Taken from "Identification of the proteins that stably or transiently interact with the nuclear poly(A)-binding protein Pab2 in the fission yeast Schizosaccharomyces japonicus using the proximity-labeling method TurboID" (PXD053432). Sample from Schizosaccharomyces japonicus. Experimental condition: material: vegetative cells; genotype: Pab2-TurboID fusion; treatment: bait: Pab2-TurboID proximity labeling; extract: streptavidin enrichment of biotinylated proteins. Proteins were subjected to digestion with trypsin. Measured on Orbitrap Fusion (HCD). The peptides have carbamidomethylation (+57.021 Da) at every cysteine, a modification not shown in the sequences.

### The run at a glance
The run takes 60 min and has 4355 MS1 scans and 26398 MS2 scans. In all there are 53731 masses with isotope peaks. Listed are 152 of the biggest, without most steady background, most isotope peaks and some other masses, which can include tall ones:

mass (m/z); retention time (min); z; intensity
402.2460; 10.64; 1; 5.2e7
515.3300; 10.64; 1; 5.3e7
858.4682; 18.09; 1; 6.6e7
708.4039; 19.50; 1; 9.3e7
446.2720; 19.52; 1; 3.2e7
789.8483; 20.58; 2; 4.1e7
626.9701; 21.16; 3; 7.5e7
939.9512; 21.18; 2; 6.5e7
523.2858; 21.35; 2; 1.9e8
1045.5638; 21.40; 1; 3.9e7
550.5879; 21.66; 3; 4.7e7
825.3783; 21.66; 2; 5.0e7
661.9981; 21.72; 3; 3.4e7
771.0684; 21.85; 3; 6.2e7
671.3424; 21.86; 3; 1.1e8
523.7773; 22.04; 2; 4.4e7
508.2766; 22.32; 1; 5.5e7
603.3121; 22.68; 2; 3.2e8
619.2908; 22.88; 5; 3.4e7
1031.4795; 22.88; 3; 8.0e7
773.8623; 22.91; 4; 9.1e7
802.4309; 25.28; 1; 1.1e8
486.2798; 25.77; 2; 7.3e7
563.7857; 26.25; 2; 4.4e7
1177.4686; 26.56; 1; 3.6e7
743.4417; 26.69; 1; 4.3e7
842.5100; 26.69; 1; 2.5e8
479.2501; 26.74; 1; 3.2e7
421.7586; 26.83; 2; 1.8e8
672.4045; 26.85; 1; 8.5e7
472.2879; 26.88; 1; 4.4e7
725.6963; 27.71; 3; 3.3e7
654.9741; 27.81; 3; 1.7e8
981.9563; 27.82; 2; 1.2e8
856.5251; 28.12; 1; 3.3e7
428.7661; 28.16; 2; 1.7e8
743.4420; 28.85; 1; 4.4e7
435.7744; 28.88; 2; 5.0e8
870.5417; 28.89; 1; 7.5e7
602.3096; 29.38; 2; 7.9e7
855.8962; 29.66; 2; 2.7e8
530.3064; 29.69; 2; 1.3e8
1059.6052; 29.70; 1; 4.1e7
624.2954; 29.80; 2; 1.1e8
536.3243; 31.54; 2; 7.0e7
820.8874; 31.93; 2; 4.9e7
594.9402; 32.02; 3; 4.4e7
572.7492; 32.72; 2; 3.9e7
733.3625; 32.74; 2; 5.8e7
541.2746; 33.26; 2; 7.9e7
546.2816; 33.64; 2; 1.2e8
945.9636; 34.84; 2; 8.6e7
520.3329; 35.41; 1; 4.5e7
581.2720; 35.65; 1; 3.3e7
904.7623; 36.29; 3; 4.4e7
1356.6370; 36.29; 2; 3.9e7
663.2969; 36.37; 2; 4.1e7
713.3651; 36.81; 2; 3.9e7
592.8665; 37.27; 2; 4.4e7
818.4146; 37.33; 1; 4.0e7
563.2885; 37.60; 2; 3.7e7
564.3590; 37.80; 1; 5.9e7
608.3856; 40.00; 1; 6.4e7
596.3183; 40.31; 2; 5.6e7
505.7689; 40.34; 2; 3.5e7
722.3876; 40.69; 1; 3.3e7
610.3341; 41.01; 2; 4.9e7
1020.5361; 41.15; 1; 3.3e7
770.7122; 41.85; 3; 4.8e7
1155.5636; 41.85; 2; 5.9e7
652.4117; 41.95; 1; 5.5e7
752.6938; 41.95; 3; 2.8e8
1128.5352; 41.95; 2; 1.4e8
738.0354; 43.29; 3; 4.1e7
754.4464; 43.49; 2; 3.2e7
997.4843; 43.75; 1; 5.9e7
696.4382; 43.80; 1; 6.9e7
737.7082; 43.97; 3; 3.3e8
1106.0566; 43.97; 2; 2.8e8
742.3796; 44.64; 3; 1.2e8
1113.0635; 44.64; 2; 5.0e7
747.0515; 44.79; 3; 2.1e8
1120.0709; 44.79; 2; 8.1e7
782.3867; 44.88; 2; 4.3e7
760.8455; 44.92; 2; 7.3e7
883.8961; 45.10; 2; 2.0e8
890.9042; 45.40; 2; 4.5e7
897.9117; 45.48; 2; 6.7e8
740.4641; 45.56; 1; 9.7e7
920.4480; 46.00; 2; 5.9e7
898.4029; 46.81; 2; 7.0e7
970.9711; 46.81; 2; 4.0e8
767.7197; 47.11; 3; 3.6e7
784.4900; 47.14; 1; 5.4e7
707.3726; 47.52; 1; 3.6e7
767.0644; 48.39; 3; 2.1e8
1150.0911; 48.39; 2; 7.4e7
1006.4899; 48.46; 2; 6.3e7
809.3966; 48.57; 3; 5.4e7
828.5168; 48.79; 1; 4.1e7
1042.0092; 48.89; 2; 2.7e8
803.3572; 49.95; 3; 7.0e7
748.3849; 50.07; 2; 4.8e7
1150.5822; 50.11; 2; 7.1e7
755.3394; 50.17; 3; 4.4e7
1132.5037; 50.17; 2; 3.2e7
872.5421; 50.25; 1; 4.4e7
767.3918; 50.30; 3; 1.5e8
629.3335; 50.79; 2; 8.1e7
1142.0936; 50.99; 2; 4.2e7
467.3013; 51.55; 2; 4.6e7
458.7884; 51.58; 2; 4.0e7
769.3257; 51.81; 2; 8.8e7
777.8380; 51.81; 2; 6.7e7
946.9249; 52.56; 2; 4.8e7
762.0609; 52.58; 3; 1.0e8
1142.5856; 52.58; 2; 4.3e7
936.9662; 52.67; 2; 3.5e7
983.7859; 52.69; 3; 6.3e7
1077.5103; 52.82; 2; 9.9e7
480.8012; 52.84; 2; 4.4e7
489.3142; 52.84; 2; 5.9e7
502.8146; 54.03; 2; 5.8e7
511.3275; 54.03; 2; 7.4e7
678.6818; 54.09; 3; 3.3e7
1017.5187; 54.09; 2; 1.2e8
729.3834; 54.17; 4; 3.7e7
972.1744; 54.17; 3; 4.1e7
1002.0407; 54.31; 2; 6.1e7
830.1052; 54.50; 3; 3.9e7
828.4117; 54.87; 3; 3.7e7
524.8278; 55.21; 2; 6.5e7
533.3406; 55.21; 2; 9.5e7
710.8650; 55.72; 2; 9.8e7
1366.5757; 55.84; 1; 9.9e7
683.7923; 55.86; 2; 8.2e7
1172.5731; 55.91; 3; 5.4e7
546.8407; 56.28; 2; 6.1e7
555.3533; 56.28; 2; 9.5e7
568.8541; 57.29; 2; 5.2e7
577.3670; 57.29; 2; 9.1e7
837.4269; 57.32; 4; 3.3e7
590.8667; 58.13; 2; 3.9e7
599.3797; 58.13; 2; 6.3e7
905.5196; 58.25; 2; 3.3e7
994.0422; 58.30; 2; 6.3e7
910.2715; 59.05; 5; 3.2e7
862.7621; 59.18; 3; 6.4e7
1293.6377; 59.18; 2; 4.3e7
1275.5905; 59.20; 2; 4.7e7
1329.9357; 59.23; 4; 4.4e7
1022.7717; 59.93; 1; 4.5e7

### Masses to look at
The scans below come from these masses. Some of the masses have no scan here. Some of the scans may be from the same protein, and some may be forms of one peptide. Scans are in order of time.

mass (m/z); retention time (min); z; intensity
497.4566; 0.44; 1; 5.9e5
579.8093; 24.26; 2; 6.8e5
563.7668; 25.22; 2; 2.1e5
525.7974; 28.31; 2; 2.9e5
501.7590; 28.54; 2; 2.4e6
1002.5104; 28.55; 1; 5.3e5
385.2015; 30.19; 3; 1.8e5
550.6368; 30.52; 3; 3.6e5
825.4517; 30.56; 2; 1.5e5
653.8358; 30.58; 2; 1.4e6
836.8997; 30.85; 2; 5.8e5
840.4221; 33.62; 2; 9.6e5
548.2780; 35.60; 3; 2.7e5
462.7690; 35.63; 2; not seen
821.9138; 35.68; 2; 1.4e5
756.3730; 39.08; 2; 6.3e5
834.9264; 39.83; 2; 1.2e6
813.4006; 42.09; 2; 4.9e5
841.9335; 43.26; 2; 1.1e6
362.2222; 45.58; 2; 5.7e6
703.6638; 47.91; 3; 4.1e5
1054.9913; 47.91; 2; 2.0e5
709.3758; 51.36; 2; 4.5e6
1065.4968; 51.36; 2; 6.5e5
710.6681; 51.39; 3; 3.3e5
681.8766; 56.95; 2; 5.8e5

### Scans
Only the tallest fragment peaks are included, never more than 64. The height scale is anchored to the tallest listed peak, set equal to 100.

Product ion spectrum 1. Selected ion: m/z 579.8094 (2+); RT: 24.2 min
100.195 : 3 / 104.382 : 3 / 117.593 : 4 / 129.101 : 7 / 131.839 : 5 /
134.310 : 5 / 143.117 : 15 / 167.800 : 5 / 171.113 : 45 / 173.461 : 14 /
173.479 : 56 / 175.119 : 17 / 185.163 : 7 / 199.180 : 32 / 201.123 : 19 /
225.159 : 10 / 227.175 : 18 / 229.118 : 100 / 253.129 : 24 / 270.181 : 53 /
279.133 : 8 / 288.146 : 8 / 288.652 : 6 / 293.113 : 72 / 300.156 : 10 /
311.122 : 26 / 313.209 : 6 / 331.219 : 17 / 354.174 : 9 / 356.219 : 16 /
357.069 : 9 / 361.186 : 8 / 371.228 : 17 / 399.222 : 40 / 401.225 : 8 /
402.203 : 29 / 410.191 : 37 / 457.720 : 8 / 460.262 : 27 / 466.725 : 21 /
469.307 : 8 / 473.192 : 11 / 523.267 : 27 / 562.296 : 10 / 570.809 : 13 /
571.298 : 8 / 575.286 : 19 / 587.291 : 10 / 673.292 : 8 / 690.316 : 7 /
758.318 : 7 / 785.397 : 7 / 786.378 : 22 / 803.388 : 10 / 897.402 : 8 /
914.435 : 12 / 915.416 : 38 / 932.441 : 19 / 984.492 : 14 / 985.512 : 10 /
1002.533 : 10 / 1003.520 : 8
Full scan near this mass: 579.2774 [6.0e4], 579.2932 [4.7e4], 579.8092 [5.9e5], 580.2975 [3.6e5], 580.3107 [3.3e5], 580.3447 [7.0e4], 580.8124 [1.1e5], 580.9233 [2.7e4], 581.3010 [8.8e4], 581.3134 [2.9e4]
Possible sequences:
1. LIEIDDERR 0.99
From: 40S ribosomal protein S6 (rps6a, B6K590)
Marked peaks: y1 at 175.119; a2 at 199.180; b2 at 227.175; y4^2+ at 288.146; y2-H2O at 313.209; y2 at 331.219; b3 at 356.219; y6^2+ at 402.203; y7-H2O^2+ at 457.720; y3 at 460.262; y7^2+ at 466.725; b4 at 469.307; y8^2+ at 523.267; precursor-H2O^2+ at 570.809; precursor-NH3^2+ at 571.298; y4 at 575.286; y5-NH3 at 673.292; y5 at 690.316; y6-H2O at 785.397; y6-NH3 at 786.378; y7-H2O at 914.435; y7-NH3 at 915.416; y7 at 932.441; b8 at 984.492

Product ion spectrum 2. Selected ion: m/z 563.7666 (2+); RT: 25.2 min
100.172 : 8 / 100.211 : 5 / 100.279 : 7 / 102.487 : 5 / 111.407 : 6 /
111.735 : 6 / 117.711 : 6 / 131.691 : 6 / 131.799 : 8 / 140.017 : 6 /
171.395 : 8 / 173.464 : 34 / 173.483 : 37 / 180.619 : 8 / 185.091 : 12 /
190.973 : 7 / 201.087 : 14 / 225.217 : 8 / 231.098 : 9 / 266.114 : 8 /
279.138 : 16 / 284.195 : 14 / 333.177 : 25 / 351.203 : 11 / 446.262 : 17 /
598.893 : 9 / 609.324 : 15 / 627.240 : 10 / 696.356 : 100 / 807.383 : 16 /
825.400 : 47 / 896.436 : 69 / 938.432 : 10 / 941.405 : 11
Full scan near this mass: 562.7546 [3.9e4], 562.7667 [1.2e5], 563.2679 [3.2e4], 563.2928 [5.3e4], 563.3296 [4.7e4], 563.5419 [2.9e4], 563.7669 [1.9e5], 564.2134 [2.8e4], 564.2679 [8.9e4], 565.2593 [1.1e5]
Possible sequences:
1. ETAESYLGEK 0.99
From: Endoplasmic reticulum chaperone BIP (bip1, B6JWL3)
Marked peaks: int(AE) at 201.087; b2 at 231.098; y3 at 333.177; y4 at 446.262; y5 at 609.324; y6 at 696.356; y7-H2O at 807.383; y7 at 825.400; y8 at 896.436

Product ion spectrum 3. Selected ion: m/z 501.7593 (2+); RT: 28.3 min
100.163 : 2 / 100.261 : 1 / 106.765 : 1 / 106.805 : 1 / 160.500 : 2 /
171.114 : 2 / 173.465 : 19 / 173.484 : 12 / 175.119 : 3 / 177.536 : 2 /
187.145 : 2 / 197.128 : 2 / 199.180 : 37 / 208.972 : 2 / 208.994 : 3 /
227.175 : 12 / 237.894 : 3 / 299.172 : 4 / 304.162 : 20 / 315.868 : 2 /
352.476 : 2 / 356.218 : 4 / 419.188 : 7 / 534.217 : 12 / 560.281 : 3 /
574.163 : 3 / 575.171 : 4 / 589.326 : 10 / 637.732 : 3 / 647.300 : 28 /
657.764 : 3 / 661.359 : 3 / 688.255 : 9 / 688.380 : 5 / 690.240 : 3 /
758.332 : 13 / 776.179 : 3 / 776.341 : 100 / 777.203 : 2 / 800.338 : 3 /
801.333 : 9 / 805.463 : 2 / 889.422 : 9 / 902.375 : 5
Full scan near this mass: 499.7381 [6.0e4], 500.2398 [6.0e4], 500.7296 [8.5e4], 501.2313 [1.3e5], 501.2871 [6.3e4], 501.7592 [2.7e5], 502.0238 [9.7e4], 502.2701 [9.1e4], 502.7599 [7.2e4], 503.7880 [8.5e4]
Against scan 1, the neutral mass is about 156.10 Da lighter. Shared peaks include scan 1's b2, b3 and y1. Moved by the same mass: scan 1's y3 to 304.162 (y2 here), y4 to 419.188 (y3 here), y5 to 534.217 (y4 here), y7 to 776.341 (y6 here).
Possible sequences:
1. LIEIDDER 0.99
From: 40S ribosomal protein S6 (rps6a, B6K590)
Marked peaks: y1 at 175.119; a2 at 199.180; b2 at 227.175; y2 at 304.162; b3 at 356.218; y3 at 419.188; y4 at 534.217; y5 at 647.300; y6-H2O at 758.332; y6 at 776.341; y7 at 889.422

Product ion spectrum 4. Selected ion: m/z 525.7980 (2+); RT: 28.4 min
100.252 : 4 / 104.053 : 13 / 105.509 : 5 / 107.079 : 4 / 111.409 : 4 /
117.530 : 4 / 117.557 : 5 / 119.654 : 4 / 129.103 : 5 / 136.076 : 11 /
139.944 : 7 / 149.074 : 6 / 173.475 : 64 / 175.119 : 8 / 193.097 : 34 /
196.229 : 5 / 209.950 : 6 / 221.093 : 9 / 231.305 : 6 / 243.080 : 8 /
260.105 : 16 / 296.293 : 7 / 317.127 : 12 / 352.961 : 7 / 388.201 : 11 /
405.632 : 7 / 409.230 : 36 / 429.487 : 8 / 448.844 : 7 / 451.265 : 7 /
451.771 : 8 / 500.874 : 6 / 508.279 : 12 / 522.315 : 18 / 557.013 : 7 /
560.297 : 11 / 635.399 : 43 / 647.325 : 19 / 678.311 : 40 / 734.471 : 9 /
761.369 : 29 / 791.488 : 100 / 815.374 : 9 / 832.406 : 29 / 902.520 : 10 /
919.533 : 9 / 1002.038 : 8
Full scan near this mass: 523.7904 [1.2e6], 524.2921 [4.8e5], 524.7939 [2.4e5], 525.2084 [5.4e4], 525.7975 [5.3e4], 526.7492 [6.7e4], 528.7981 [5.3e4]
Possible sequences:
1. MQGVLLPHR 0.99
From: 40S ribosomal protein S6 (rps6a, B6K590)
Marked peaks: imm M at 104.053; y1 at 175.119; b2-NH3 at 243.080; b2 at 260.105; b3 at 317.127; y3 at 409.230; y4 at 522.315; y5 at 635.399; y6 at 734.471; y7 at 791.488; y8-NH3 at 902.520

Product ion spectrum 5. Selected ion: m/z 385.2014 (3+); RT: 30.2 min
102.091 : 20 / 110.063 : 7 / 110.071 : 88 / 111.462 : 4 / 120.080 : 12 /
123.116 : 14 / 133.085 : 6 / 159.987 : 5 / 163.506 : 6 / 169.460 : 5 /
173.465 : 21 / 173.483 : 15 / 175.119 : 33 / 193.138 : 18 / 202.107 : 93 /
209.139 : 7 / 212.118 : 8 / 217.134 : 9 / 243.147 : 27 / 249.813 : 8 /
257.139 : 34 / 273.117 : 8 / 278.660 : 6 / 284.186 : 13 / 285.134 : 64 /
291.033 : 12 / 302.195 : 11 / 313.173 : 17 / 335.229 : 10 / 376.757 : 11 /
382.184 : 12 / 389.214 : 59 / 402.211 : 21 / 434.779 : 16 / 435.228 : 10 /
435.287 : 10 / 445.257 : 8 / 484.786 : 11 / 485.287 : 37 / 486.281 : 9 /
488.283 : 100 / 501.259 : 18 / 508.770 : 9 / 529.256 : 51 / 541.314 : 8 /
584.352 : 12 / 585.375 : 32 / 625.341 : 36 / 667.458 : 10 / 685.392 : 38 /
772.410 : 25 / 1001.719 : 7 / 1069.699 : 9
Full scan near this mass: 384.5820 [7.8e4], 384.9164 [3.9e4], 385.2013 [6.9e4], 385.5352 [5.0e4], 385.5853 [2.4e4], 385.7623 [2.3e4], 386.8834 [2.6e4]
Possible sequences:
1. HFPFHVVDR 0.99
From: Endoplasmic reticulum chaperone BIP (bip1, B6JWL3)
Marked peaks: imm H at 110.071; imm F at 120.080; y1 at 175.119; a2 at 257.139; y2-NH3 at 273.117; b2 at 285.134; y5^2+ at 313.173; b3 at 382.184; y3 at 389.214; y4 at 488.283; a4 at 501.259; y8^2+ at 508.770; b4 at 529.256; y5 at 625.341; y6 at 772.410

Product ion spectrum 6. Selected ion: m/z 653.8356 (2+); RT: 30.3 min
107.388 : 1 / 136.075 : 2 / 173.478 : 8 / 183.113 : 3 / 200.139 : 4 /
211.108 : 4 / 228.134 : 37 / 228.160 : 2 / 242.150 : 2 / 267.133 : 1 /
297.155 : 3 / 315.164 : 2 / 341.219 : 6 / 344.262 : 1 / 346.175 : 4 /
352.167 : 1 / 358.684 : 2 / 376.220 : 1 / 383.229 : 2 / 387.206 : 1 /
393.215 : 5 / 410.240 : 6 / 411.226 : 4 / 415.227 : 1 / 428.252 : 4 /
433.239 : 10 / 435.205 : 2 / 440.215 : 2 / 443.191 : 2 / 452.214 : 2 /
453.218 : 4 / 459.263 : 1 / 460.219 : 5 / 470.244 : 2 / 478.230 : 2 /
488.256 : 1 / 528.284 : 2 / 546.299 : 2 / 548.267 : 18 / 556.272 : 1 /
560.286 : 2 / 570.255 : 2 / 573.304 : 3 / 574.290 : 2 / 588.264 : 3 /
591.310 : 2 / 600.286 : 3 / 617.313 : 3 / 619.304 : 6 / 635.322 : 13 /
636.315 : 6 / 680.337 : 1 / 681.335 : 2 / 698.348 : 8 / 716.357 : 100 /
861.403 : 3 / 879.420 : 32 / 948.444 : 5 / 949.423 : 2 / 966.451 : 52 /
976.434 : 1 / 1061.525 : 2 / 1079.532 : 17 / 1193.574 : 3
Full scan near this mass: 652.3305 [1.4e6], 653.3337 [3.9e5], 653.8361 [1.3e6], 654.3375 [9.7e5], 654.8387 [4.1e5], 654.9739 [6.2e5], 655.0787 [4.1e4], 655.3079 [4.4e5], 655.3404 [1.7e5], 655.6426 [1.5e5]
Possible sequences:
1. LNISYPAN[Deamidated]GTQK 0.99
From: 40S ribosomal protein S6 (rps6a, B6K590)
Marked peaks: imm Y at 136.075; a2 at 200.139; b2-NH3 at 211.108; b2 at 228.134; int(NIS-H2O) at 297.155; int(NIS) at 315.164; b3 at 341.219; y7^2+ at 358.684; y3 at 376.220; b4-H2O at 410.240; b4-NH3 at 411.226; y4-H2O at 415.227; b4 at 428.252; y4 at 433.239; y8^2+ at 440.215; int(NISY) at 478.230; y5 at 548.267; int(PAN[Deamidated]GTQ) at 570.255; b5-H2O at 573.304; b5-NH3 at 574.290; b5 at 591.310; y6 at 619.304; y7-H2O at 698.348; y7 at 716.357; y8-H2O at 861.403; y8 at 879.420; y9-H2O at 948.444; y9-NH3 at 949.423; y9 at 966.451; y10-H2O at 1061.525; y10 at 1079.532; y11 at 1193.574

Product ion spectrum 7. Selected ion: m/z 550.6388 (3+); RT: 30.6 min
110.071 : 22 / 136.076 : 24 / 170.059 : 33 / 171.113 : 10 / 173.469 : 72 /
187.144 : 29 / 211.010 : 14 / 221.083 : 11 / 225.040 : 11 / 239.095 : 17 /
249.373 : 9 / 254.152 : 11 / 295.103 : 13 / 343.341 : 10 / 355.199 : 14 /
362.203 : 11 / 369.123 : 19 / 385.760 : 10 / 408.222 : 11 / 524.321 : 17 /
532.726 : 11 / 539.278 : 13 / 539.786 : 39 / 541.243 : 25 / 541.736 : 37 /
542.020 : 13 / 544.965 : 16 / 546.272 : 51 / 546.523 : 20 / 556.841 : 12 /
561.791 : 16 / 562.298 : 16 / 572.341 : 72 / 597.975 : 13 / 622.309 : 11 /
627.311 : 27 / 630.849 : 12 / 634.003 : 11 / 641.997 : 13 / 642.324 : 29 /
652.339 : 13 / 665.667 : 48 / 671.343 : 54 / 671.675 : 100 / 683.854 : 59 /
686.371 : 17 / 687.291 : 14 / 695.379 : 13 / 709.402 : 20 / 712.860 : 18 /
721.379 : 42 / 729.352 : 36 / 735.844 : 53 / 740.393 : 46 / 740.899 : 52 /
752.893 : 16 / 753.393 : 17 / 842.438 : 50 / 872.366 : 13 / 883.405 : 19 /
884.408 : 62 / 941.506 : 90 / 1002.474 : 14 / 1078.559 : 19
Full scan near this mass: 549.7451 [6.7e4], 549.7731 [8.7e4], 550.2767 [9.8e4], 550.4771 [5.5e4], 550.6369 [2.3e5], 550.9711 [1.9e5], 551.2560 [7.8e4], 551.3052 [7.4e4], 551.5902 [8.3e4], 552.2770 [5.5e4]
Possible sequences:
1. REQLDSIVHPITNK 0.99
From: Endoplasmic reticulum chaperone BIP (bip1, B6JWL3)
Marked peaks: imm H at 110.071; y3 at 362.203; b9^2+ at 539.786; precursor-NH3^3+ at 544.965; y5 at 572.341; b5 at 642.324; b12-H2O^2+ at 686.371; b12^2+ at 695.379; y6 at 709.402; b6 at 729.352; b7 at 842.438; b8 at 941.506; b9 at 1078.559

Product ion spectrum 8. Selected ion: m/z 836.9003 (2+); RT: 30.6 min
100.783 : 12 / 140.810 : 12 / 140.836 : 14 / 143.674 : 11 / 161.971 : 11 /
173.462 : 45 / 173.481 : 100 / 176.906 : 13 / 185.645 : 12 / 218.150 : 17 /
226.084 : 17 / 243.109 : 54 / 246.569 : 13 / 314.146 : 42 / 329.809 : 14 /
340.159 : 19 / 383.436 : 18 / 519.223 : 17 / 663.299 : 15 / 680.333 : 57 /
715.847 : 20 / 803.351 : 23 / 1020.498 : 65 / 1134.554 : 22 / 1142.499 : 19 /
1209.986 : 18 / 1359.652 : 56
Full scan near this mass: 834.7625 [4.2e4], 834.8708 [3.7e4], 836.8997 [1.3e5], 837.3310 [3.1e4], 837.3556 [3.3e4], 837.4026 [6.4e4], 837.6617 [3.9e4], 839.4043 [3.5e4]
Possible sequences:
1. NQAPQNPENTVFDAK 0.90
From: Endoplasmic reticulum chaperone BIP (bip1, B6JWL3)
Marked peaks: y2 at 218.150; b2-NH3 at 226.084; b2 at 243.109; b3 at 314.146; int(PQN) at 340.159; y12^2+ at 680.333; y13^2+ at 715.847; y9 at 1020.498; y10 at 1134.554; y12 at 1359.652

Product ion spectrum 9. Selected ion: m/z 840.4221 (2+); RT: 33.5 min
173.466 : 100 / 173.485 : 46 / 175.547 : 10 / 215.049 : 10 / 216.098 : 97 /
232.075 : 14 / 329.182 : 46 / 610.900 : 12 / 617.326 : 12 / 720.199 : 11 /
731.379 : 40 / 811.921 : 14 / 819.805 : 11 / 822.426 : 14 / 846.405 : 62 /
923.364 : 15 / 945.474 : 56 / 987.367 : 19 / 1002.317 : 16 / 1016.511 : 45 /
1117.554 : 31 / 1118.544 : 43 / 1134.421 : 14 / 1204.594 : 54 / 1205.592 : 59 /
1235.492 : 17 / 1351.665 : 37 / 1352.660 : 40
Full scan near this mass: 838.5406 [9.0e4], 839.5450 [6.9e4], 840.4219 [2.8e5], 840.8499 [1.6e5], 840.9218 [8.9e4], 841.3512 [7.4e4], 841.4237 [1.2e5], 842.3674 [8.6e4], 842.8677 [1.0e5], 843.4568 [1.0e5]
Possible sequences:
1. SQIFSTAVDNQNTVR 0.99
From: Endoplasmic reticulum chaperone BIP (bip1, B6JWL3)
Marked peaks: b2 at 216.098; b3 at 329.182; y6 at 731.379; y7 at 846.405; y8 at 945.474; y9 at 1016.511; y10 at 1117.554; y11 at 1204.594; y11 isotope at 1205.592; y12 at 1351.665; y12 isotope at 1352.660

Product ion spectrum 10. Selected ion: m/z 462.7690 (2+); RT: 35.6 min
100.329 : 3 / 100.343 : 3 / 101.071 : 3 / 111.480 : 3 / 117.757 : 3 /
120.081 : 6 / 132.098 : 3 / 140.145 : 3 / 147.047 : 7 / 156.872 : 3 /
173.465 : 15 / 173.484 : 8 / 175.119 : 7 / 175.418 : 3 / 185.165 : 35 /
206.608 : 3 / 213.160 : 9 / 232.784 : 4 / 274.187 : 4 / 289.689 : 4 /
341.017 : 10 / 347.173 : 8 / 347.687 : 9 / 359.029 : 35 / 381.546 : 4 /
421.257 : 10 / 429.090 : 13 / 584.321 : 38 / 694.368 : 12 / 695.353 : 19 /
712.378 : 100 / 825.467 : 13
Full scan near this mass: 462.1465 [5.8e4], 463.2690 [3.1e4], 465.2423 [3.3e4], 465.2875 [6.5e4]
Possible sequences:
1. VIQYFVR 0.99
From: Endoplasmic reticulum chaperone BIP (bip1, B6JWL3)
Marked peaks: imm Q at 101.071; imm F at 120.081; y1 at 175.119; a2 at 185.165; b2 at 213.160; y2 at 274.187; y3 at 421.257; y4 at 584.321; y5-NH3 at 695.353; y5 at 712.378; y6 at 825.467

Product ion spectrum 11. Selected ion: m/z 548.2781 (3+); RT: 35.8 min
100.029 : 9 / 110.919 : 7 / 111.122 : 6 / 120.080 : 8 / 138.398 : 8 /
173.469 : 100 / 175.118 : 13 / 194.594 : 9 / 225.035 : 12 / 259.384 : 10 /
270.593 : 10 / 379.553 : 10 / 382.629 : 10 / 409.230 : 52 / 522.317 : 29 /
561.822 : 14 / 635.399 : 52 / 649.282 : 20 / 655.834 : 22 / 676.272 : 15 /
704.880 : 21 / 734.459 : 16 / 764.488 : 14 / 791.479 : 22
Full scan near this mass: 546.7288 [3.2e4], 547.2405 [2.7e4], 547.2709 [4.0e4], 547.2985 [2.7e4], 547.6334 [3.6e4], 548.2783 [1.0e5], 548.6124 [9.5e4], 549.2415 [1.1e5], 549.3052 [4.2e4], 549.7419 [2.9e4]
Relative to scan 4, this peptide measures about 592.23 Da heavier. The peaks in common include scan 4's y1, y3, y4, y5, y6 and y7.
Possible sequences:
1. QGFPM[Oxidation]M[Oxidation]QGVLLPHR 0.99
From: 40S ribosomal protein S6 (rps6a, B6K590)
Marked peaks: imm F at 120.080; y1 at 175.118; y3 at 409.230; y4 at 522.317; y5 at 635.399; y11^2+ at 655.834; int(PM[Oxidation]M[Oxidation]QGV) at 676.272; y6 at 734.459; y7 at 791.479

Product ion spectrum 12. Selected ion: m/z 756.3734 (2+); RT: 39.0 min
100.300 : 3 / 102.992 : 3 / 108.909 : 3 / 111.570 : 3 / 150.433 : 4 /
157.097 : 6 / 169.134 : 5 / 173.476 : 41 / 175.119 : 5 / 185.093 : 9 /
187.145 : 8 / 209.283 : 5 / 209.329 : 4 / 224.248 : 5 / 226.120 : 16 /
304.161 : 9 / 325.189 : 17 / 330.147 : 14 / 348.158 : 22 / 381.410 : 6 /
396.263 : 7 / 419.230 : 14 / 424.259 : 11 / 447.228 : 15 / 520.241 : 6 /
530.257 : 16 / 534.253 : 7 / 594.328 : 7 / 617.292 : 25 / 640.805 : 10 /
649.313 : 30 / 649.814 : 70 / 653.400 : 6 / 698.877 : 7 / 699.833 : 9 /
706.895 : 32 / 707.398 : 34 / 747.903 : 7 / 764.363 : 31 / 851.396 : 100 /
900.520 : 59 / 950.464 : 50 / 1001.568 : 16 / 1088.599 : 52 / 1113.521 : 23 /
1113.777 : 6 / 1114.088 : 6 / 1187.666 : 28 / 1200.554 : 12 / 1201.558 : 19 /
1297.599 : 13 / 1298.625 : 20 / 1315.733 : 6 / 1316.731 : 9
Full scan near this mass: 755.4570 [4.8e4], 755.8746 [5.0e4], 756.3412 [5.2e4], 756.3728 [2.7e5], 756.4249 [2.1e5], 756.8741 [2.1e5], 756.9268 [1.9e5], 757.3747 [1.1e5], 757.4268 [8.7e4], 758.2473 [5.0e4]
Possible sequences:
1. ITPSYVSFSPEER 0.99
From: Endoplasmic reticulum chaperone BIP (bip1, B6JWL3)
Marked peaks: y1 at 175.119; a2 at 187.145; y2 at 304.161; int(PSY-H2O) at 330.147; int(PSY) at 348.158; int(PSYV) at 447.228; y4 at 530.257; int(PSYVS) at 534.253; y5 at 617.292; y11-NH3^2+ at 640.805; y11^2+ at 649.313; y12^2+ at 699.833; y6 at 764.363; y7 at 851.396; y8 at 950.464; y9 at 1113.521; y10 at 1200.554; y11 at 1297.599
Likely also present: VPQVSTPTLVEVSR, 2+, precursor 756.43. Ions: b3 at 325.189; b4 at 424.259; y8 at 900.520; y9 at 1001.568; y10 at 1088.599; y11 at 1187.666; y12 at 1315.733

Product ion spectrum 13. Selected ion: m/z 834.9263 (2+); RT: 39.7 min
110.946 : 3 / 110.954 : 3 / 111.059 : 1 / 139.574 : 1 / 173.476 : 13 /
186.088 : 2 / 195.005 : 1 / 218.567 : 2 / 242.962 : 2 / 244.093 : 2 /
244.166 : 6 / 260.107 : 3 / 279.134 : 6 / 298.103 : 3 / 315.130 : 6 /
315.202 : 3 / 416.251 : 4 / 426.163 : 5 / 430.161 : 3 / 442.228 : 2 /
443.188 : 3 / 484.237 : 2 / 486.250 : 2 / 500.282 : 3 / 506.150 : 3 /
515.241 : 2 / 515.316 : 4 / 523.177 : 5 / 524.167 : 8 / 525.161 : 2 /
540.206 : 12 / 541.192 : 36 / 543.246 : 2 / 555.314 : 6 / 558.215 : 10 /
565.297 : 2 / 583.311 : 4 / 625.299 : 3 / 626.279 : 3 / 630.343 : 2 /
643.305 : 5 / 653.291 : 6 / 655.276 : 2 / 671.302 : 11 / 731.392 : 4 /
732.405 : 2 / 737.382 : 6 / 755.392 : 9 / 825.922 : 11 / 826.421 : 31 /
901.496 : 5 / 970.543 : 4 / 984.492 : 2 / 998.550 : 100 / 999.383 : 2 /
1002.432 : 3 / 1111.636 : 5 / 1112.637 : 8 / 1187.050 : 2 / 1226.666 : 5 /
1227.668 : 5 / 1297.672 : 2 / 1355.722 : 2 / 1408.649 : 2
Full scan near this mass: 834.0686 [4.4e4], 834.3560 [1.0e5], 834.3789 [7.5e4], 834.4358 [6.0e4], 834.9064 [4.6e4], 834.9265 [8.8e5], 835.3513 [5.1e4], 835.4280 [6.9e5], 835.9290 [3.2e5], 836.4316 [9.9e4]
Possible sequences:
1. QGEQDIPGLTDVTAPK 0.99
From: a variant or close relative of 40S ribosomal protein S6 (rps6a, B6K590)
Marked peaks: b2 at 186.088; int(QD) at 244.093; y2 at 244.166; b3-NH3 at 298.103; b3 at 315.130; y3 at 315.202; y4 at 416.251; b4-NH3 at 426.163; b4 at 443.188; int(PGLTD) at 484.237; y5 at 515.316; b5-H2O at 540.206; b5-NH3 at 541.192; b5 at 558.215; int(PGLTDV) at 583.311; y6 at 630.343; a6 at 643.305; b6-H2O at 653.291; b6 at 671.302; y7 at 731.392; precursor-H2O^2+ at 825.922; precursor-NH3^2+ at 826.421; y9 at 901.496; y10 at 998.550; y11 at 1111.636; y12 at 1226.666; y12 isotope at 1227.668; b14-NH3 at 1408.649

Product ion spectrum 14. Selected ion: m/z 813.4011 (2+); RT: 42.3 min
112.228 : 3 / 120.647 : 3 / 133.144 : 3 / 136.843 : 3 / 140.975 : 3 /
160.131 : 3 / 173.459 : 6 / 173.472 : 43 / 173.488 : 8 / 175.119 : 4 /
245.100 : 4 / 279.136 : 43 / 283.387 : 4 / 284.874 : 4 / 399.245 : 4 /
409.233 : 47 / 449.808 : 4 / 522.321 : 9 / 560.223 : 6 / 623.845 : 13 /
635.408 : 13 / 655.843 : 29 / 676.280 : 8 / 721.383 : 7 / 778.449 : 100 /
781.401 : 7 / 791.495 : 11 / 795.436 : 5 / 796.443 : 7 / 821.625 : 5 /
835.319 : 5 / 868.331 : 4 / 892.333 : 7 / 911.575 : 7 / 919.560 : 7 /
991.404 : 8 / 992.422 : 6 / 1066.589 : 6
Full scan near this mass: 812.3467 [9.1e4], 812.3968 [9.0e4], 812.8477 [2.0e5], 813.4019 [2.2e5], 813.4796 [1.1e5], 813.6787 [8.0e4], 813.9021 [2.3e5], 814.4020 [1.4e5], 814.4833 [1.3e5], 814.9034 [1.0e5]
Against scan 11, this peptide measures about 17.02 Da lighter. Recurring here: scan 11's y1, y3, y4, y5, y7 and y11^2+.
Possible sequences:
1. [Gln->pyro-Glu]-QGFPM[Oxidation]M[Oxidation]QGVLLPHR 0.99
From: 40S ribosomal protein S6 (rps6a, B6K590)
Marked peaks: y1 at 175.119; y3 at 409.233; y4 at 522.321; b5 at 560.223; y11-CH4SO^2+ at 623.845; y5 at 635.408; y11^2+ at 655.843; int(PM[Oxidation]M[Oxidation]QGV) at 676.280; precursor-CH4SO^2+ at 781.401; y7 at 791.495; b7 at 835.319; b8 at 892.333; y8 at 919.560; b9 at 991.404; y9 at 1066.589

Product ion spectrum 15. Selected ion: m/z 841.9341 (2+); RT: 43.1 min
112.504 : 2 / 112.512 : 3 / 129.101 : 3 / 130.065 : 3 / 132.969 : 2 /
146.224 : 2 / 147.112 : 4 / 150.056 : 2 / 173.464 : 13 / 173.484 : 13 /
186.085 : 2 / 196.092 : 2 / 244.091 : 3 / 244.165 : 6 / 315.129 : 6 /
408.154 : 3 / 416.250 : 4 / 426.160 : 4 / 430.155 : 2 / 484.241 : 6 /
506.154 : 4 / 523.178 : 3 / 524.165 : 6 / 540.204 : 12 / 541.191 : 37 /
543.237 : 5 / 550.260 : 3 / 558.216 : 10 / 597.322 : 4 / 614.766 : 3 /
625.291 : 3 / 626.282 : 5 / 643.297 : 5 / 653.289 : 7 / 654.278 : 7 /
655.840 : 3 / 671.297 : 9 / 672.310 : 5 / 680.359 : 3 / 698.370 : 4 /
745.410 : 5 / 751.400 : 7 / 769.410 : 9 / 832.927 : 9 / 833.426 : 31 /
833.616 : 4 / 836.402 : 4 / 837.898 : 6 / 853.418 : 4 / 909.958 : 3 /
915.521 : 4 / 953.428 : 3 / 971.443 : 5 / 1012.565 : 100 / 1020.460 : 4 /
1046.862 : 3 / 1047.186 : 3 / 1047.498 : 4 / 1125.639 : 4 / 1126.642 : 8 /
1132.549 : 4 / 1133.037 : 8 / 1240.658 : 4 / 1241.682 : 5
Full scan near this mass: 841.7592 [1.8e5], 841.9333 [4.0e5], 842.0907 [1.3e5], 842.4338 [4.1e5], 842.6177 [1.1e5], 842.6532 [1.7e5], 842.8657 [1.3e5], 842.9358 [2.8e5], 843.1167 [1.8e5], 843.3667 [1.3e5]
Possible sequences:
1. QGEQDIPGLTDITAPK 0.99
From: 40S ribosomal protein S6 (rps6a, B6K590)
Marked peaks: y1-H2O at 129.101; y1 at 147.112; b2 at 186.085; int(QD) at 244.091; y2 at 244.165; b3 at 315.129; y4 at 416.250; b4-NH3 at 426.160; int(GEQD) at 430.155; int(PGLTD) at 484.241; b5-H2O at 540.204; b5-NH3 at 541.191; b5 at 558.216; int(PGLTDI) at 597.322; b6-H2O at 653.289; b6-NH3 at 654.278; b6 at 671.297; y7 at 745.410; precursor-H2O^2+ at 832.927; precursor-NH3^2+ at 833.426; y9 at 915.521; y10 at 1012.565; y11 at 1125.639; y12 at 1240.658

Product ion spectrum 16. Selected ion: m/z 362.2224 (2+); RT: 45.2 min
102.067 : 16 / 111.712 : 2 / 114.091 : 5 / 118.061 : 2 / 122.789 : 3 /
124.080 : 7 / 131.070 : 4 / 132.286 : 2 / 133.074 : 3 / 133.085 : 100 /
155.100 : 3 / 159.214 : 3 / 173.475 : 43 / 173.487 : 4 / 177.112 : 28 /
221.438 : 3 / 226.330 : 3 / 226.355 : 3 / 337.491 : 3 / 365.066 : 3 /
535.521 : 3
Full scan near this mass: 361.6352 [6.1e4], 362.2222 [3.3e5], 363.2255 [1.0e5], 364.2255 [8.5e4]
Possible sequences: not identified

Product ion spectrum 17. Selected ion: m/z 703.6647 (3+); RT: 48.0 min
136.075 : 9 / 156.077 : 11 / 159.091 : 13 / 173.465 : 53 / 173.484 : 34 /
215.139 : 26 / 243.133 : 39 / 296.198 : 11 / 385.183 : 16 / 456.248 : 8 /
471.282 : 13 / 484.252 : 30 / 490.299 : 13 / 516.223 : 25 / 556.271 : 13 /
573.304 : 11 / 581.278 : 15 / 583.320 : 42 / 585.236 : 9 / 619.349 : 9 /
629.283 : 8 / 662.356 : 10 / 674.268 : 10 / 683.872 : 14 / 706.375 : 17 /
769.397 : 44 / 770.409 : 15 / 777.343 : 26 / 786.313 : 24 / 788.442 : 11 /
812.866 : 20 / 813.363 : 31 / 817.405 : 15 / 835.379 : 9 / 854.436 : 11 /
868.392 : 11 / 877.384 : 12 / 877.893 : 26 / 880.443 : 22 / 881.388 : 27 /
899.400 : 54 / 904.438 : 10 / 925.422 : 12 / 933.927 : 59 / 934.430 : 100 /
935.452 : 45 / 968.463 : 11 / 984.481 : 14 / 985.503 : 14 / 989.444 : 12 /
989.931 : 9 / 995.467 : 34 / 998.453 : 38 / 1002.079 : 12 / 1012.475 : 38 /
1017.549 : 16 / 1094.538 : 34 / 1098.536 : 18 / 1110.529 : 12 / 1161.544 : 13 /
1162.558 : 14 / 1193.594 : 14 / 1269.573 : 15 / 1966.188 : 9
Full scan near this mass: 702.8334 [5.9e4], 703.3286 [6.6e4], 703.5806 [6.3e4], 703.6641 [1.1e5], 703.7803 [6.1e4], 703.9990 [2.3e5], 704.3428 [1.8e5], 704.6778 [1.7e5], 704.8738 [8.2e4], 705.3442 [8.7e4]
Possible sequences:
1. IEIEAFHDGEDFSETLTR 0.99
From: Endoplasmic reticulum chaperone BIP (bip1, B6JWL3)
Marked peaks: a2 at 215.139; b2 at 243.133; y4 at 490.299; y5 at 619.349; y6 at 706.375; y13^2+ at 777.343; y14^2+ at 812.866; y14^2+ isotope at 813.363; y15-H2O^2+ at 868.392; y15^2+ at 877.384; y16-NH3^2+ at 925.422; y16^2+ at 933.927; y16^2+ isotope at 934.430; y8 at 968.463; a9 at 984.481; y17-H2O^2+ at 989.444; y17-NH3^2+ at 989.931; y17^2+ at 998.453; b9 at 1012.475; y11 at 1269.573

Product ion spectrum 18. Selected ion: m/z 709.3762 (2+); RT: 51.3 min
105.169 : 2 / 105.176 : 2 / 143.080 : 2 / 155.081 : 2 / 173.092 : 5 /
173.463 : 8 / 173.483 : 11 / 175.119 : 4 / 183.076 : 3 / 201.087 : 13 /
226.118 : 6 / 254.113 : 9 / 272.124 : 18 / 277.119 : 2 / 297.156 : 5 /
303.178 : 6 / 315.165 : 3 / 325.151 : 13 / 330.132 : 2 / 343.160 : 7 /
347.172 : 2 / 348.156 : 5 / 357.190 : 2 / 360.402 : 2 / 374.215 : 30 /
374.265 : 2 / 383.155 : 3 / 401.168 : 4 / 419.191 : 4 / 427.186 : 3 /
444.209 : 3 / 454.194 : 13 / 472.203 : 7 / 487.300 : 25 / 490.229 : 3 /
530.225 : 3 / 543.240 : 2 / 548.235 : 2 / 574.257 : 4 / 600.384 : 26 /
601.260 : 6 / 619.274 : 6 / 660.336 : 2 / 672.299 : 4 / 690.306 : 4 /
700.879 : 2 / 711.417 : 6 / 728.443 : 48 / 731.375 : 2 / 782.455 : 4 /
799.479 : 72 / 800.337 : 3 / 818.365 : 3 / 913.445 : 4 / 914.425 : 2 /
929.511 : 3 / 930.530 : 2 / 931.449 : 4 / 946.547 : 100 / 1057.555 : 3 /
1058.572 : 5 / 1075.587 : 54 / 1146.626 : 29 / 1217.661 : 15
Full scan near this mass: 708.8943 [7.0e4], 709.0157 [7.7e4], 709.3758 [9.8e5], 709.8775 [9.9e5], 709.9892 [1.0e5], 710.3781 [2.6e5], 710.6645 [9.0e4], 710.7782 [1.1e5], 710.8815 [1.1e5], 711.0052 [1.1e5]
Possible sequences:
1. EAAAEFAQLLAQR 0.99
From: 40S ribosomal protein S6 (rps6a, B6K590)
Marked peaks: int(AA) at 143.080; a2 at 173.092; y1 at 175.119; b2-H2O at 183.076; b2 at 201.087; b3-H2O at 254.113; b3 at 272.124; int(EF) at 277.119; y2 at 303.178; a4 at 315.165; b4-H2O at 325.151; b4 at 343.160; int(FAQ) at 347.172; int(AEF) at 348.156; y3-NH3 at 357.190; y3 at 374.215; int(AAEF) at 419.191; a5 at 444.209; b5-H2O at 454.194; b5 at 472.203; y4 at 487.300; y5 at 600.384; b6-H2O at 601.260; b6 at 619.274; b7-H2O at 672.299; b7 at 690.306; y6-NH3 at 711.417; y6 at 728.443; y7-NH3 at 782.455; y7 at 799.479; b8 at 818.365; b9-H2O at 913.445; b9-NH3 at 914.425; y8-NH3 at 929.511; b9 at 931.449; y8 at 946.547; y9-NH3 at 1058.572; y9 at 1075.587; y10 at 1146.626; y11 at 1217.661

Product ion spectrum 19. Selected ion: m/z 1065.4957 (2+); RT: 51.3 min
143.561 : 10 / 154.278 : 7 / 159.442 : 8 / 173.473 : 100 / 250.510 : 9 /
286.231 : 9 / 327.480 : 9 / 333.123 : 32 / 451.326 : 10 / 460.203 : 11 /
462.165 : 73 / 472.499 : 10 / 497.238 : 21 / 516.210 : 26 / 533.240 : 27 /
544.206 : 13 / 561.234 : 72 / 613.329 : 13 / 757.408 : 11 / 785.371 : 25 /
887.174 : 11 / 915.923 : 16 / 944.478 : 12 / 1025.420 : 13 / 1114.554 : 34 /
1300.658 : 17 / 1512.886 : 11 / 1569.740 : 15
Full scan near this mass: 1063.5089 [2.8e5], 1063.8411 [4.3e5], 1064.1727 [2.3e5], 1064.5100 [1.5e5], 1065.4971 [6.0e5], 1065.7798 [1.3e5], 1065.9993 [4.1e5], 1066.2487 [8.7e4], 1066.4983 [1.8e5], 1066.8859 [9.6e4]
Possible sequences:
1. M[Oxidation]GQEVPGDSVGPEFAGYVFK 0.90
From: 40S ribosomal protein S6 (rps6a, B6K590)
Marked peaks: b3 at 333.123; b4 at 462.165; b5-CH4SO at 497.238; a5 at 533.240; b5-NH3 at 544.206; b5 at 561.234; y5 at 613.329; y15^2+ at 785.371; y10 at 1114.554; y12 at 1300.658; y15 at 1569.740

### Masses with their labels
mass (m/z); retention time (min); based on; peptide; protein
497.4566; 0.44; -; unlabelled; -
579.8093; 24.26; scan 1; LIEIDDERR; rps6a
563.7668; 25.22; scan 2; ETAESYLGEK; bip1
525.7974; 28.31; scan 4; MQGVLLPHR; rps6a
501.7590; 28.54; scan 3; LIEIDDER; rps6a
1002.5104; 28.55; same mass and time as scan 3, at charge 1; LIEIDDER; rps6a
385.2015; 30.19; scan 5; HFPFHVVDR; bip1
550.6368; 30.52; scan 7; REQLDSIVHPITNK; bip1
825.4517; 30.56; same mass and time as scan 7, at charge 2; REQLDSIVHPITNK; bip1
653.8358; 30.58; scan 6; LNISYPAN[Deamidated]GTQK; rps6a
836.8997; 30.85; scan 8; NQAPQNPENTVFDAK; bip1
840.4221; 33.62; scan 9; SQIFSTAVDNQNTVR; bip1
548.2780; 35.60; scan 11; QGFPM[Oxidation]M[Oxidation]QGVLLPHR; rps6a
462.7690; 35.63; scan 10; VIQYFVR; bip1
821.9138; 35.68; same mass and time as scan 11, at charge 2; QGFPM[Oxidation]M[Oxidation]QGVLLPHR; rps6a
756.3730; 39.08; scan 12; ITPSYVSFSPEER; bip1
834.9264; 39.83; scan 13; QGEQDIPGLTDVTAPK; a variant or close relative of rps6a
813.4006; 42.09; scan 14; [Gln->pyro-Glu]-QGFPM[Oxidation]M[Oxidation]QGVLLPHR; rps6a
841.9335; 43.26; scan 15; QGEQDIPGLTDITAPK; rps6a
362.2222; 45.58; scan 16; likely an ethoxylated polymer, one of a series 44.026 Da apart in neutral mass; -
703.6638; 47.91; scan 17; IEIEAFHDGEDFSETLTR; bip1
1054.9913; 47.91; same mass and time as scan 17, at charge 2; IEIEAFHDGEDFSETLTR; bip1
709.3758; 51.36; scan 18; EAAAEFAQLLAQR; rps6a
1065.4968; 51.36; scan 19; M[Oxidation]GQEVPGDSVGPEFAGYVFK; rps6a
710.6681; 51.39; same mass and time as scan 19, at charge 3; M[Oxidation]GQEVPGDSVGPEFAGYVFK; rps6a
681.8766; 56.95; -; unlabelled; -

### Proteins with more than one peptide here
- Scans 1, 3, 4, 6, 11, 13, 14, 15, 18 and 19: 9 peptides of 40S ribosomal protein S6 (rps6a, B6K590) or of its close relatives.
- Scans 2, 5, 7, 8, 9, 10, 12 and 17: 8 peptides of Endoplasmic reticulum chaperone BIP (bip1, B6JWL3). These scans cover residues 68-80, 88-102, 120-128, 160-169, 267-273, 312-329, 453-467 and 627-640 of its 661 residues.